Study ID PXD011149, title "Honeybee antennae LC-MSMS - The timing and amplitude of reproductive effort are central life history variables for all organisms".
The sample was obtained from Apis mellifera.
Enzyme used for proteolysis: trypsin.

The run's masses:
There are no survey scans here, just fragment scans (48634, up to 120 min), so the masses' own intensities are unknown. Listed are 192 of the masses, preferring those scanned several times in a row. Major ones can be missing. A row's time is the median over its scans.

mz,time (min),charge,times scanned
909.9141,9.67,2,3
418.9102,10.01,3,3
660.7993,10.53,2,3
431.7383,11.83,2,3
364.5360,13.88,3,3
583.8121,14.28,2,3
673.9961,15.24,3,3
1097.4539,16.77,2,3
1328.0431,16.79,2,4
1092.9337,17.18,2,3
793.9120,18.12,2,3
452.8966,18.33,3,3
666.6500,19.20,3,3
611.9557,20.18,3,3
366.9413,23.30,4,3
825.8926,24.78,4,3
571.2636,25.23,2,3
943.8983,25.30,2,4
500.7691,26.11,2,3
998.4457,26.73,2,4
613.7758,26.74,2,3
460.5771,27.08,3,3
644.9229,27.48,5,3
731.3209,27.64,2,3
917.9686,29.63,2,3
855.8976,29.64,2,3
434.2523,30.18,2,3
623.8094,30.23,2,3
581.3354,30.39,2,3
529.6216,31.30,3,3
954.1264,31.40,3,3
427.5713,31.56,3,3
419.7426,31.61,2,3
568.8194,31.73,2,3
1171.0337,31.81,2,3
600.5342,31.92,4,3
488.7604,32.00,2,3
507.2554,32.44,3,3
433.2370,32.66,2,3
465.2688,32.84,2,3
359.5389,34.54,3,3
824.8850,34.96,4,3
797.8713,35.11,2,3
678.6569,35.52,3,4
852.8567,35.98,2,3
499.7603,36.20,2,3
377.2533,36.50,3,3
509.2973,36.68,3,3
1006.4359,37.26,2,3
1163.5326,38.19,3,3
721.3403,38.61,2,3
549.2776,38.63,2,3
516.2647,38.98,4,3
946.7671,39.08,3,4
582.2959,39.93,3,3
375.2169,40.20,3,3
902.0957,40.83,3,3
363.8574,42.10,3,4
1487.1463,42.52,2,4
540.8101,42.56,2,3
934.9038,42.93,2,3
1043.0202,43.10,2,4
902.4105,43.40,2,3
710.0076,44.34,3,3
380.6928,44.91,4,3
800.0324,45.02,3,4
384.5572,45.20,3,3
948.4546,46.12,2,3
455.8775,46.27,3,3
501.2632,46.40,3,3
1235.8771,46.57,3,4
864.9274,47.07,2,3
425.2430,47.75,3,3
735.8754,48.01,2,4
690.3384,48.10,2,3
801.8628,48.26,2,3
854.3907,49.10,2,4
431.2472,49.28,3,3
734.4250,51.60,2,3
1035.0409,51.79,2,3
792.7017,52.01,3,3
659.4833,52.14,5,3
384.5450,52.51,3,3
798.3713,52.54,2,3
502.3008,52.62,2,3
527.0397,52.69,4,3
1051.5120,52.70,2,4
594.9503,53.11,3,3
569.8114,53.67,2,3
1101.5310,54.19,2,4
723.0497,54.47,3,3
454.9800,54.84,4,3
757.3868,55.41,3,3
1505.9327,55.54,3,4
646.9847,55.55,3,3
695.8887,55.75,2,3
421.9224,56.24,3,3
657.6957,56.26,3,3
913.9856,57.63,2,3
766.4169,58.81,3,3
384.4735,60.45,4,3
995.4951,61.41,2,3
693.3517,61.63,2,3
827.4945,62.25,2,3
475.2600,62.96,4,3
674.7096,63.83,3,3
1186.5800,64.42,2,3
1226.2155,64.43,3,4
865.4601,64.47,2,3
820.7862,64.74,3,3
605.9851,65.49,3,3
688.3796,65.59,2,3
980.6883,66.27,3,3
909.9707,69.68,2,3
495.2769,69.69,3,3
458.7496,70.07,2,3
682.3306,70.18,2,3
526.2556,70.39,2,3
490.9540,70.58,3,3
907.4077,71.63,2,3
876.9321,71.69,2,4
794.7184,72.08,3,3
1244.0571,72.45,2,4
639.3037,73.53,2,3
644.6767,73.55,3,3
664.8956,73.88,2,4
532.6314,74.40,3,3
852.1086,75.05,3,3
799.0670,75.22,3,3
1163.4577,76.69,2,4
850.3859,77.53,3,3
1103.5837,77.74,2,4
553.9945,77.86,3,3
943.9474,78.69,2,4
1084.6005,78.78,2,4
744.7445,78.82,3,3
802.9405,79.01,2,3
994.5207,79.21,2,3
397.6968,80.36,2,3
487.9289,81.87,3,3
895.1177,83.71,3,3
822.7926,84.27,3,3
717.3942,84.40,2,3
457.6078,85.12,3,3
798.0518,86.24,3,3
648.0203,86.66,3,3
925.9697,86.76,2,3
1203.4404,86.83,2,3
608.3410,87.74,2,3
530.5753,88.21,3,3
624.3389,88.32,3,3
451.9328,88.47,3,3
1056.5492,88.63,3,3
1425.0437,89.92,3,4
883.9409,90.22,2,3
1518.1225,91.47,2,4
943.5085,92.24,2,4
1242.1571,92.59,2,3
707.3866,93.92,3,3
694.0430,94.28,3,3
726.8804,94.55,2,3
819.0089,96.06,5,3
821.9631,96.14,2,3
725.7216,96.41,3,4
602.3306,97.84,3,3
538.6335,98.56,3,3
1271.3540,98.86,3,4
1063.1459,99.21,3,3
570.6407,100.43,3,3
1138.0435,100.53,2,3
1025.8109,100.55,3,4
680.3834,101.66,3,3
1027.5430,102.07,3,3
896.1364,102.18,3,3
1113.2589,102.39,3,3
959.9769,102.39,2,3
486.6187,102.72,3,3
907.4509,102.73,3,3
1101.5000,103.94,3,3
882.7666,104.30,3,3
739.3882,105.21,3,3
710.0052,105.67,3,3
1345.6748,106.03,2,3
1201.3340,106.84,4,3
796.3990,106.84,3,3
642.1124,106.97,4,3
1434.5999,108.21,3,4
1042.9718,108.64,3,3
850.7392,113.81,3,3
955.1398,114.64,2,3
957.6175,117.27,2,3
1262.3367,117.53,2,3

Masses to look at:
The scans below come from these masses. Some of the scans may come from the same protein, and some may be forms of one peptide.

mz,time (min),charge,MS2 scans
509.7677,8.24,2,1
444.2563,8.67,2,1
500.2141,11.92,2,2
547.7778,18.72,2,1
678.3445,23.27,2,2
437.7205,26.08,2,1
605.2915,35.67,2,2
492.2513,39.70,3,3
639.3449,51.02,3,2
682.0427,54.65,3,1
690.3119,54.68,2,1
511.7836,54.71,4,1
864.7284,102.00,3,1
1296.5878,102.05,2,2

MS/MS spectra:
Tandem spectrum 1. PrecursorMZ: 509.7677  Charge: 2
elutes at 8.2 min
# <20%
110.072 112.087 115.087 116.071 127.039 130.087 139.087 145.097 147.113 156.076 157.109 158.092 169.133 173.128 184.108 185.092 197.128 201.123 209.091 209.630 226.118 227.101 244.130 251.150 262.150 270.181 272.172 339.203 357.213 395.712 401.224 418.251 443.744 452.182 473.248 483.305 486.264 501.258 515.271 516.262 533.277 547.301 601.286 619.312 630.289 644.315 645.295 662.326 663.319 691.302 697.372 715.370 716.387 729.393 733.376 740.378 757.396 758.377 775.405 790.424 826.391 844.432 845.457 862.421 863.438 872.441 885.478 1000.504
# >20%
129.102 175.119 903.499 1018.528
Assignments: y1 175.119; y3 418.251; y4 533.277; y5 662.326; y6 775.405; y7 903.499; b2 244.130; b3 357.213; b5 601.286; y1-H2O 157.109; y1-NH3 158.092; y3-NH3 401.224; y4-H2O 515.271; y5-H2O 644.315; y5-NH3 645.295; y6-H2O 757.396; y6-NH3 758.377; y7-H2O 885.478; y7-NH3 2+ 443.744; b2-H2O 226.118; b2-NH3 227.101; b3-H2O 339.203; parent-NH3 2+ 501.258; parent 1018.528; R-NH3 immonium 112.087
Possible sequences:
  DKLEDSRR - 99%
Source protein: Spectrin alpha chain isoform X1 (551291, A0A7M7IGA1)

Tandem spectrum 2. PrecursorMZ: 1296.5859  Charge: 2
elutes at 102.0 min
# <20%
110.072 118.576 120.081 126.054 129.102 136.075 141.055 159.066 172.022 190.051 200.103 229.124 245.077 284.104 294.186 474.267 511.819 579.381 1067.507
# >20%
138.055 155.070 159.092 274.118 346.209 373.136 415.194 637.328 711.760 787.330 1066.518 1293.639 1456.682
Assignments: y3 346.209; y4 474.267; y5 637.328; y9 1066.518; y11 1293.639; y12 1456.682; b3 415.194; b6 787.330; y1-H2O 129.102; b2-H2O 284.104; a2 274.118; internal QA 200.103; internal DE 245.077; internal DEQ 373.136; F immonium 120.081; Y immonium 136.075; W immonium 159.092
Possible sequences:
  DWIDEQMAFYNLDNTVYQAQK - 90%
Source protein: Phenoloxidase-activating factor 2 (LOC100576326, A0A7M7IGQ7)

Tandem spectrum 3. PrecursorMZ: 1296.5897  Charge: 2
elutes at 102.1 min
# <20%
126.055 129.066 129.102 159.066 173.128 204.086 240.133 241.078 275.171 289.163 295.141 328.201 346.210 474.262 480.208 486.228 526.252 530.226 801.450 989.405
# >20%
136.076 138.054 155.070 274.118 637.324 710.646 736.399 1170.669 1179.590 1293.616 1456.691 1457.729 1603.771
Same precursor as scan 2 and at about the same time. Recurring here: that scan's y3, y4, y5 and y12.
Assignments: y2 275.171; y3 346.210; y4 474.262; y5 637.324; y6 736.399; y10 1179.590; y12 1456.691; y13 1603.771; b4 530.226; b8 989.405; y1-H2O 129.102; a2 274.118; Y immonium 136.076
Possible sequences:
  DWIDEQMAFYNLDNTVYQAQK - 90%
Source protein: Phenoloxidase-activating factor 2 (LOC100576326, A0A7M7IGQ7)

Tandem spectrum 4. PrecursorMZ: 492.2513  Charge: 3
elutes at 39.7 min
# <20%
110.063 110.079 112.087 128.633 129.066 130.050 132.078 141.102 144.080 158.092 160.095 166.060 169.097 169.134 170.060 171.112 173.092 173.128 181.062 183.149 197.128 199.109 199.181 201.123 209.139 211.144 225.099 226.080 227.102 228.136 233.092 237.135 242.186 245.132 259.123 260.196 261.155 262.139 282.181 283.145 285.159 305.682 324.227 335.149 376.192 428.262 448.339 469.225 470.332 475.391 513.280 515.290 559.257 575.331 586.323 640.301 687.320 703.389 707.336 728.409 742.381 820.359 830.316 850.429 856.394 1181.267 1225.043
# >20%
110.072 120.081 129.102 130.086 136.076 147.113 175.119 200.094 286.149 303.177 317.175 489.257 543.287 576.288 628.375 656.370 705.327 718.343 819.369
Assignments: y1 175.119; y2 303.177; y3 489.257; y3 2+ 245.132; y4 576.288; y5 705.327; y6 819.369; b4 543.287; b5 656.370; y1-NH3 158.092; y2-NH3 286.149; y4-NH3 559.257; y5-H2O 687.320; a4 515.290; a5 628.375; R-NH3 immonium 112.087
Possible sequences:
  RKEELNESWQR - 99%
Source protein: Spectrin alpha chain isoform X1 (551291, A0A7M7IGA1)

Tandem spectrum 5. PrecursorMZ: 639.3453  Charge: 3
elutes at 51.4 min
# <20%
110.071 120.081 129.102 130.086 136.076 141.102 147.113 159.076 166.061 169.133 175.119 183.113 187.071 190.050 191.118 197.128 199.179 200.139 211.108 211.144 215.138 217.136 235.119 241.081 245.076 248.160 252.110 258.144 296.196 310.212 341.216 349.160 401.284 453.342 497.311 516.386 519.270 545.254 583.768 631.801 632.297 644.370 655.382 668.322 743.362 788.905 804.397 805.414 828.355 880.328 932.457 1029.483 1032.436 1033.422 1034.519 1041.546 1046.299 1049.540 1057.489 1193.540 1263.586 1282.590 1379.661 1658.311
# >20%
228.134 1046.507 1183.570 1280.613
Assignments: y1 175.119; y3 401.284; y5 644.370; y6 804.397; y7 932.457; y8 1046.507; y9 1183.570; y10 1280.613; y11 1379.661; b2 228.134; b3 341.216; y8-NH3 1029.483; y9-NH3 2+ 583.768; y10-NH3 1263.586; y10-H2O 2+ 631.801; y10-NH3 2+ 632.297; b2-NH3 211.108; a2 200.139; internal PV-CO 169.133; internal PV 197.128; internal LP 211.144; internal PH 235.119; internal HN 252.110; internal PVV 296.196; internal LPV 310.212; internal PHN 349.160; H immonium 110.071
Possible sequences:
  INLPVVPHNQC(cam)QDLLR - 99%
Source protein: Phenoloxidase-activating factor 2 (LOC100576326, A0A7M7IGQ7)

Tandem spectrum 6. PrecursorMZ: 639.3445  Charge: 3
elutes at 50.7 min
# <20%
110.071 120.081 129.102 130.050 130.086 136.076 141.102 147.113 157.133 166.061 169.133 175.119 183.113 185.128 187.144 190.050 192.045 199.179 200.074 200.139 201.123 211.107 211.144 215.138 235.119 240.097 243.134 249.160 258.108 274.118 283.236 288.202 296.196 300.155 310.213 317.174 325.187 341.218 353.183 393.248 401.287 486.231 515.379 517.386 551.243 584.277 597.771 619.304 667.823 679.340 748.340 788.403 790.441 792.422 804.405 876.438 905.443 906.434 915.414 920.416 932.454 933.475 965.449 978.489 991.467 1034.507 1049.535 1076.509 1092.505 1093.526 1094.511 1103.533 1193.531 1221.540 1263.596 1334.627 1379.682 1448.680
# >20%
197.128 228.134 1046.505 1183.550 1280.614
Same precursor as scan 5. Recurring here: scan 5's y1, y3, y6, y7, y8, y9, y10 and y11.
Assignments: y1 175.119; y2 288.202; y3 401.287; y6 804.405; y7 932.454; y8 1046.505; y9 1183.550; y10 1280.614; y11 1379.682; y13 2+ 788.403; b2 228.134; b3 341.218; y10-NH3 1263.596; b2-NH3 211.107; a2 200.139; internal PV-CO 169.133; internal PV 197.128; internal LP 211.144; internal PH 235.119; internal PVV 296.196; internal LPV 310.213; internal NLP 325.187; internal PVVP 393.248; H immonium 110.071
Possible sequences:
  INLPVVPHNQC(cam)QDLLR - 99%
Source protein: Phenoloxidase-activating factor 2 (LOC100576326, A0A7M7IGQ7)
Apparently also in the isolation window: TIEQILETDKEDESLR, charge 3, m/z 640.33; its peaks: b2 215.138; y5 619.304; y6 748.340; y7 876.438; y8 991.467

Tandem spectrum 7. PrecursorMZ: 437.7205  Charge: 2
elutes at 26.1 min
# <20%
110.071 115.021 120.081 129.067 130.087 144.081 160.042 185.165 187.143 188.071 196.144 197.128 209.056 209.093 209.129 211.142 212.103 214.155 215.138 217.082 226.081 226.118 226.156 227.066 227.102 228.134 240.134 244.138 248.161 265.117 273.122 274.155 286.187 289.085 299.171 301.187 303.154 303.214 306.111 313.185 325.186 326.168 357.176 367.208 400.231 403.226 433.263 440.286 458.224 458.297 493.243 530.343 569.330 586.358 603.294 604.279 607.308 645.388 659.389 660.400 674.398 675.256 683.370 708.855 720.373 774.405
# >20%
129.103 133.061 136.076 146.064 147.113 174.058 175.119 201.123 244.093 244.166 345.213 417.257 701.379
Assignments: y1 147.113; y2 244.166; y3 345.213; y4 458.297; y5 586.358; y6 701.379; b1 174.058; b2 289.085; y1-H2O 129.103; y1-NH3 130.087; y2-H2O 226.156; y4-H2O 440.286; y5-NH3 569.330; y6-H2O 683.370; a1 146.064; internal DQI 357.176; internal DQIT 458.224
Possible sequences:
  (ac)-MDQITPK - 99%
Source protein: Spectrin alpha chain isoform X1 (551291, A0A7M7IGA1)

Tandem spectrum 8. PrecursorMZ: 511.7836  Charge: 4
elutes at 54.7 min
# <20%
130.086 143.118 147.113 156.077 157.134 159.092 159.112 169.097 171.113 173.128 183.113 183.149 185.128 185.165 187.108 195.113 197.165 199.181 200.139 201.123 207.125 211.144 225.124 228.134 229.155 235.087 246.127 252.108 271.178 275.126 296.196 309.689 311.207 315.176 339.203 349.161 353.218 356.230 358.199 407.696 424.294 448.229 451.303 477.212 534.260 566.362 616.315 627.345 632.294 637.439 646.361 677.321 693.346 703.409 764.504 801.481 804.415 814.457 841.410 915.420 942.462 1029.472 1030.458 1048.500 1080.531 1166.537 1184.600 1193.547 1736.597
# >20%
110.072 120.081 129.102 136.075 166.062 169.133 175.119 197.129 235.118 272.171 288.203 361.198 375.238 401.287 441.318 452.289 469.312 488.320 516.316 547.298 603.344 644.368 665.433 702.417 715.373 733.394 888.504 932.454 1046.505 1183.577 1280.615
Compared with scan 5, this peptide measures about 128.09 Da heavier. Shared peaks include scan 5's y1, y3, y5, y7, y8, y9 and y10. Moved by the same mass: that scan's b2 to 356.230 (b3 here), b3 to 469.312 (b4 here).
Assignments: y1 175.119; y2 288.203; y3 401.287; y4 516.316; y5 644.368; y7 932.454; y8 1046.505; y9 1183.577; y10 1280.615; b3 356.230; b4 469.312; b5 566.362; b6 665.433; b7 764.504; y2-NH3 271.178; y5-NH3 627.345; y8-NH3 1029.472; y9-NH3 1166.537; y10-NH3 2+ 632.294; b3-NH3 339.203; b4-H2O 451.303; b4-NH3 452.289; a4 441.318; a6 637.439; internal LP-CO 183.149; internal IN-CO 200.139; internal PH-CO 207.125; internal LP 211.144; internal IN 228.134; internal PH 235.118; internal HN 252.108; internal PHN 349.161; internal VPHN 448.229; H immonium 110.072
Possible sequences:
  KINLPVVPHNQC(cam)QDLLR - 99%
Source protein: Phenoloxidase-activating factor 2 (LOC100576326, A0A7M7IGQ7)
Apparently also in the isolation window: VPVHNVSVVDLTVR, charge 3, m/z 511.96; its peaks: b2 197.129; b3 296.196; y3 375.238; y4 488.320; b5 547.298; y5 603.344; y6 702.417; b7 733.394; y7 801.481

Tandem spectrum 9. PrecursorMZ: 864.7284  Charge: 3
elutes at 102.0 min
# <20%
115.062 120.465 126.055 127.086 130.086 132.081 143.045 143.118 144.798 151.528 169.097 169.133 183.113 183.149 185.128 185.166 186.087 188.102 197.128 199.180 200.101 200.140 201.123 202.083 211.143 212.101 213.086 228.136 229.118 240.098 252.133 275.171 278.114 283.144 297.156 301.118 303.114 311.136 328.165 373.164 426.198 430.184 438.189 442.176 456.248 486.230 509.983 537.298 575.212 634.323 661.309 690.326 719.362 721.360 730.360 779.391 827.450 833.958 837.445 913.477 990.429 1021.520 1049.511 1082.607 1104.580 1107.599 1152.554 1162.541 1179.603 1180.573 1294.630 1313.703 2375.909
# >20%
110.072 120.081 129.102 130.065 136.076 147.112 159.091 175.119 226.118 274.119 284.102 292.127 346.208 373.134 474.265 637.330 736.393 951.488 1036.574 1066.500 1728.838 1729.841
The same neutral mass as scan 3, at another charge and at about the same time. Shared peaks include scan 3's y2, y3, y4, y5, y6 and y10.
Assignments: y1 147.112; y2 275.171; y3 346.208; y4 474.265; y5 637.330; y6 736.393; y7 837.445; y8 951.488; y10 1179.603; y1-H2O 129.102; y1-NH3 130.086; b2-H2O 284.102; a2 274.119; internal DEQ 373.134; F immonium 120.081; Y immonium 136.076; W immonium 159.091
Possible sequences:
  DWIDEQMAFYNLDNTVYQAQK - 98%
Source protein: Phenoloxidase-activating factor 2 (LOC100576326, A0A7M7IGQ7)

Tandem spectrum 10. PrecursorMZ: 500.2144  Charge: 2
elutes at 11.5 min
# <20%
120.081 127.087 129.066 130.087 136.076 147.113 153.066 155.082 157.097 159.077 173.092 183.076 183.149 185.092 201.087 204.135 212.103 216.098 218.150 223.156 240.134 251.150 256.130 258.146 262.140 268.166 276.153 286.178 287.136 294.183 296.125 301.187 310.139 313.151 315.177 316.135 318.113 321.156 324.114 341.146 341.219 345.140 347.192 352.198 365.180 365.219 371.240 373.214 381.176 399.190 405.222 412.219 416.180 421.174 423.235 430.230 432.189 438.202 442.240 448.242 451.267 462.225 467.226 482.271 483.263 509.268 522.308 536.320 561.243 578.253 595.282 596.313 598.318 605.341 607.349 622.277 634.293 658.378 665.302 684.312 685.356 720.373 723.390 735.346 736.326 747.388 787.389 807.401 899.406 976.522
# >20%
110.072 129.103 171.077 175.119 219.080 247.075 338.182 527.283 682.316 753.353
Assignments: y1 175.119; y2 338.182; y3 467.226; y4 595.282; y5 682.316; y6 753.353; b2 247.075; b3 318.113; y2-NH3 321.156; y4-NH3 578.253; y6-H2O 735.346; y6-NH3 736.326; a2 219.080; internal ASQ 287.136; internal SQE 345.140; internal ASQE 416.180; internal QEY 421.174; Y immonium 136.076
Possible sequences:
  DMASQEYR - 99%
Source protein: Spectrin alpha chain isoform X1 (551291, A0A7M7IGA1)
Apparently also in the isolation window: EALSAPPDAK, charge 2, m/z 499.76; its peaks: y1 147.113; b2 201.087; y2 218.150; y4 430.230; y5 527.283; y6 598.318; y7 685.356

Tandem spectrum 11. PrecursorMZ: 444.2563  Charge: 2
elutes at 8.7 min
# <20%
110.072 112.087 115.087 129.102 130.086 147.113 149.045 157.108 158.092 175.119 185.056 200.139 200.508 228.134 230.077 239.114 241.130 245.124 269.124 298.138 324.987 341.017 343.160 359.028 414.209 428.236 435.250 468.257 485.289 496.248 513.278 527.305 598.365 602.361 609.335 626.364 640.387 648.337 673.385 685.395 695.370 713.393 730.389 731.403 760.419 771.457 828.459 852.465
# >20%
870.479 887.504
Assignments: y1 175.119; y5 602.361; y6 731.403; b3 414.209; b4 513.278; b5 626.364; b6 713.393; y1-H2O 157.108; y1-NH3 158.092; y2-NH3 245.124; b2-NH3 269.124; b4-NH3 496.248; b5-NH3 609.335; a5 598.365; a6 685.395; parent-H2O 2+ 435.250; parent 887.504; R-NH3 immonium 112.087
Possible sequences:
  REQVLSR - 99%
Source protein: Spectrin alpha chain isoform X1 (551291, A0A7M7IGA1)

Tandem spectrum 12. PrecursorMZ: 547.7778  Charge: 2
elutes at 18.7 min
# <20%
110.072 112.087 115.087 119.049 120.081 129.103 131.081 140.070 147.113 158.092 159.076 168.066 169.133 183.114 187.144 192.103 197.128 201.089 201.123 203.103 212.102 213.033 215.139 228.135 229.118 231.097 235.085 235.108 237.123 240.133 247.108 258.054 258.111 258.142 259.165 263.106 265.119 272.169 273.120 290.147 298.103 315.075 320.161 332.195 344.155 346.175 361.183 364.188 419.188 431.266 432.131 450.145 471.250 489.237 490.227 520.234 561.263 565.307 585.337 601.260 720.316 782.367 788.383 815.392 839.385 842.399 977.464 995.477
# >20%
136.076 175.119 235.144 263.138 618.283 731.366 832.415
Assignments: y1 175.119; y2 290.147; y3 361.183; y4 490.227; y5 561.263; y6 618.283; y7 731.366; y8 832.415; y9 995.477; b2 263.138; b3 364.188; y1-NH3 158.092; y2-NH3 273.120; y3-NH3 344.155; y6-NH3 601.260; y8-NH3 815.392; y9-H2O 977.464; y9-H2O 2+ 489.237; b3-H2O 346.175; a2 235.144; internal TL-CO 187.144; internal TL-H2O 197.128; internal AE 201.089; internal TL 215.139; internal YT-CO 237.123; internal YT-H2O 247.108; internal GAE 258.111; internal YT 265.119; R-NH3 immonium 112.087; Y immonium 136.076
Possible sequences:
  VYTLGAEADR - 99%
Source protein: Spectrin alpha chain isoform X1 (551291, A0A7M7IGA1)

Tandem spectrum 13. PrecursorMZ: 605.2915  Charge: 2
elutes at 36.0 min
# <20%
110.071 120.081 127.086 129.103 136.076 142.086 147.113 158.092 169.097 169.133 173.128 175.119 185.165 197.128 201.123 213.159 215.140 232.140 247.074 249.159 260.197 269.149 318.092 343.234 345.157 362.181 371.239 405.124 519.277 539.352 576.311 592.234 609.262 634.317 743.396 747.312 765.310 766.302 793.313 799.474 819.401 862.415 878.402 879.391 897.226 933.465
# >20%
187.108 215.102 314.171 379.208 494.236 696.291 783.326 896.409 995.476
Assignments: y1 175.119; y2 232.140; y3 379.208; y4 494.236; y5 609.262; y6 696.291; y7 783.326; y8 896.409; y9 995.476; b2 215.102; b3 314.171; y1-NH3 158.092; y3-NH3 362.181; y5-NH3 592.234; y7-H2O 765.310; y7-NH3 766.302; y8-H2O 878.402; y8-NH3 879.391; a2 187.108; internal LS-CO 173.128; internal VL-CO 185.165; internal LS 201.123; internal VL 213.159; internal SDD 318.092; internal SSDD 405.124; F immonium 120.081
Possible sequences:
  DVVLSSDDFGR - 99%
Source protein: Spectrin alpha chain isoform X1 (551291, A0A7M7IGA1)

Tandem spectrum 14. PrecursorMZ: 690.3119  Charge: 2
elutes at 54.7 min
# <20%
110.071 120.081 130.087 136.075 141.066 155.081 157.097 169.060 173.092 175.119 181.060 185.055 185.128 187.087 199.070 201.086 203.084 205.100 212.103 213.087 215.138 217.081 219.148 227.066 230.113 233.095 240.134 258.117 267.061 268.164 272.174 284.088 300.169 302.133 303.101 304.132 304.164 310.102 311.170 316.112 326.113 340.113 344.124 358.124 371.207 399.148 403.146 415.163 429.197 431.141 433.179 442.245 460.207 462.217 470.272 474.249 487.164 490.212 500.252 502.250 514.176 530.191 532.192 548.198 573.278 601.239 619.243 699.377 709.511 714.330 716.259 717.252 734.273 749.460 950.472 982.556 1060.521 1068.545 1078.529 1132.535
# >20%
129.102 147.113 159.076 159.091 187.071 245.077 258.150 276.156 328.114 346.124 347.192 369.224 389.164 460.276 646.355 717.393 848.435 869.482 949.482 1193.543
Assignments: y1 147.113; y2 276.156; y3 347.192; y4 460.276; y5 646.355; y6 717.393; y7 848.435; y8 949.482; y9 1078.529; y10 1193.543; b2 187.071; b4 431.141; b5 532.192; b7 734.273; y1-H2O 129.102; y1-NH3 130.087; y6-H2O 699.377; y9-H2O 1060.521; b2-H2O 169.060; b3-H2O 284.088; b5-H2O 514.176; b7-H2O 716.259; a2 159.076; a4 403.146; internal AE-CO 173.092; internal IA 185.128; internal AE 201.086; internal MA 203.084; internal TM-CO 205.100; internal DE-CO 217.081; internal DE-H2O 227.066; internal TM 233.095; internal DE 245.077; internal WI-CO 272.174; internal WI 300.169; internal TMA 304.132; internal ADE 316.112; internal DET-H2O 328.114; internal DET 346.124; internal AWI 371.207; internal MAW 389.164; internal ETMA 433.179; internal AWIA 442.245; internal TMAW 490.212; internal WIAE 500.252; internal MAWI 502.250; W immonium 159.091
Possible sequences:
  DADETMAWIAEK - 99%
Source protein: Spectrin alpha chain isoform X1 (551291, A0A7M7IGA1)

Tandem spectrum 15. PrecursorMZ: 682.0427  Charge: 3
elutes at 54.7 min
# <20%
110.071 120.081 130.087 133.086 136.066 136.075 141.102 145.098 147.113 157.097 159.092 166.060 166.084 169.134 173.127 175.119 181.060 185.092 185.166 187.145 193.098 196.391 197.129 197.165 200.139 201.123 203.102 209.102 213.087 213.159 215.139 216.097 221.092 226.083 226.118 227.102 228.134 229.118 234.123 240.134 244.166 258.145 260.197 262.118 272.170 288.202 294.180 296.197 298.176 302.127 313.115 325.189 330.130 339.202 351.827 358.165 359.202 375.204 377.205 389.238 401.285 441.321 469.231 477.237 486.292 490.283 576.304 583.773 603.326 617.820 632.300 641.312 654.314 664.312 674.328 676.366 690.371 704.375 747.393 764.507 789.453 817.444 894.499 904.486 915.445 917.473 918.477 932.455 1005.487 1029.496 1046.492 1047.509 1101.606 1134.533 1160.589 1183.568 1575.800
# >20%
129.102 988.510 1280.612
Same neutral mass as scan 8, at another charge and at about the same time. Shared peaks include scan 8's b7, y1, y2, y3, y7, y8, y9 and y10.
Assignments: y1 175.119; y2 288.202; y3 401.285; y7 932.455; y8 1046.492; y9 1183.568; y10 1280.612; y13 1575.800; b7 764.507; y7-NH3 915.445; y9-NH3 2+ 583.773; y10-NH3 2+ 632.300; b3-NH3 339.202; parent-NH3 3+ 676.366; internal PVV 296.197; H immonium 110.071
Possible sequences:
  KINLPVVPHNQC(cam)QDLLR - 99%
Source protein: Phenoloxidase-activating factor 2 (LOC100576326, A0A7M7IGQ7)

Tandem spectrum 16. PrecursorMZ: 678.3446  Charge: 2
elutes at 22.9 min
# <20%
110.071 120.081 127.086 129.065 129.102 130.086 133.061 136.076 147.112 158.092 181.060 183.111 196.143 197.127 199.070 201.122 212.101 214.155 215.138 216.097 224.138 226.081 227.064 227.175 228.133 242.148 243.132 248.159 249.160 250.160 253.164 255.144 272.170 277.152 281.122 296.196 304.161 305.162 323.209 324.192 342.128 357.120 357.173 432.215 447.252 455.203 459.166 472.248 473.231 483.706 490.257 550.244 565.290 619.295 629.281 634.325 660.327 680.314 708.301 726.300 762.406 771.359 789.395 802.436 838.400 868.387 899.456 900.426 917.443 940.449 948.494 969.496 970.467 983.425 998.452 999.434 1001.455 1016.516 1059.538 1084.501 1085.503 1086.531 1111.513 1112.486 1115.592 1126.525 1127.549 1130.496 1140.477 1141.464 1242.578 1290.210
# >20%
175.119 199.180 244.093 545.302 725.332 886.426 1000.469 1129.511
Assignments: y1 175.119; y2 304.161; y3 432.215; y4 545.302; y5 660.327; y7 886.426; y8 1000.469; y9 1129.511; b2 227.175; y1-NH3 158.092; y6-H2O 771.359; y9-NH3 1112.486; a2 199.180; internal NP 212.101; internal IQ-CO 214.155; internal LE-CO 215.138; internal EN-CO 216.097; internal EN-H2O 226.081; internal IQ 242.148; internal LE 243.132; internal EN 244.093; internal PED 342.128; internal LEN 357.173
Possible sequences:
  ILENPEDIQER - 99%
Source protein: Spectrin alpha chain isoform X1 (551291, A0A7M7IGA1)

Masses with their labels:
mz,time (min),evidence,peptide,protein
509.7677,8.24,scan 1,DKLEDSRR,Spectrin alpha chain isoform X1 (A0A7M7IGA1)
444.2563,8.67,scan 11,REQVLSR,Spectrin alpha chain isoform X1 (A0A7M7IGA1)
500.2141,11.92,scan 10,DMASQEYR,Spectrin alpha chain isoform X1 (A0A7M7IGA1)
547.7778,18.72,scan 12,VYTLGAEADR,Spectrin alpha chain isoform X1 (A0A7M7IGA1)
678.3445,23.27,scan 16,ILENPEDIQER,Spectrin alpha chain isoform X1 (A0A7M7IGA1)
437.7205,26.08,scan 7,(ac)-MDQITPK,Spectrin alpha chain isoform X1 (A0A7M7IGA1)
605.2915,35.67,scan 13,DVVLSSDDFGR,Spectrin alpha chain isoform X1 (A0A7M7IGA1)
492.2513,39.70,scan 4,RKEELNESWQR,Spectrin alpha chain isoform X1 (A0A7M7IGA1)
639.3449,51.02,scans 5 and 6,INLPVVPHNQC(cam)QDLLR,Phenoloxidase-activating factor 2 (A0A7M7IGQ7)
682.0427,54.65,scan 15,KINLPVVPHNQC(cam)QDLLR,Phenoloxidase-activating factor 2 (A0A7M7IGQ7)
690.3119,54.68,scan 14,DADETMAWIAEK,Spectrin alpha chain isoform X1 (A0A7M7IGA1)
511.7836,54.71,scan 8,KINLPVVPHNQC(cam)QDLLR,Phenoloxidase-activating factor 2 (A0A7M7IGQ7)
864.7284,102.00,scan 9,DWIDEQMAFYNLDNTVYQAQK,Phenoloxidase-activating factor 2 (A0A7M7IGQ7)
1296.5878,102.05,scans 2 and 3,DWIDEQMAFYNLDNTVYQAQK,Phenoloxidase-activating factor 2 (A0A7M7IGQ7)

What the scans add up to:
- Scans 1, 4, 7, 10, 11, 12, 13, 14 and 16: 9 peptides of Spectrin alpha chain isoform X1 (551291, A0A7M7IGA1). These scans cover residues 1-7, 11-28, 41-48, 200-207, 232-242, 266-288 and 314-323 of its 2433 residues.
- Scans 2, 3, 5, 6, 8, 9 and 15: 3 peptides of Phenoloxidase-activating factor 2 (LOC100576326, A0A7M7IGQ7). These scans cover residues 305-321 and 395-415 of its 417 residues.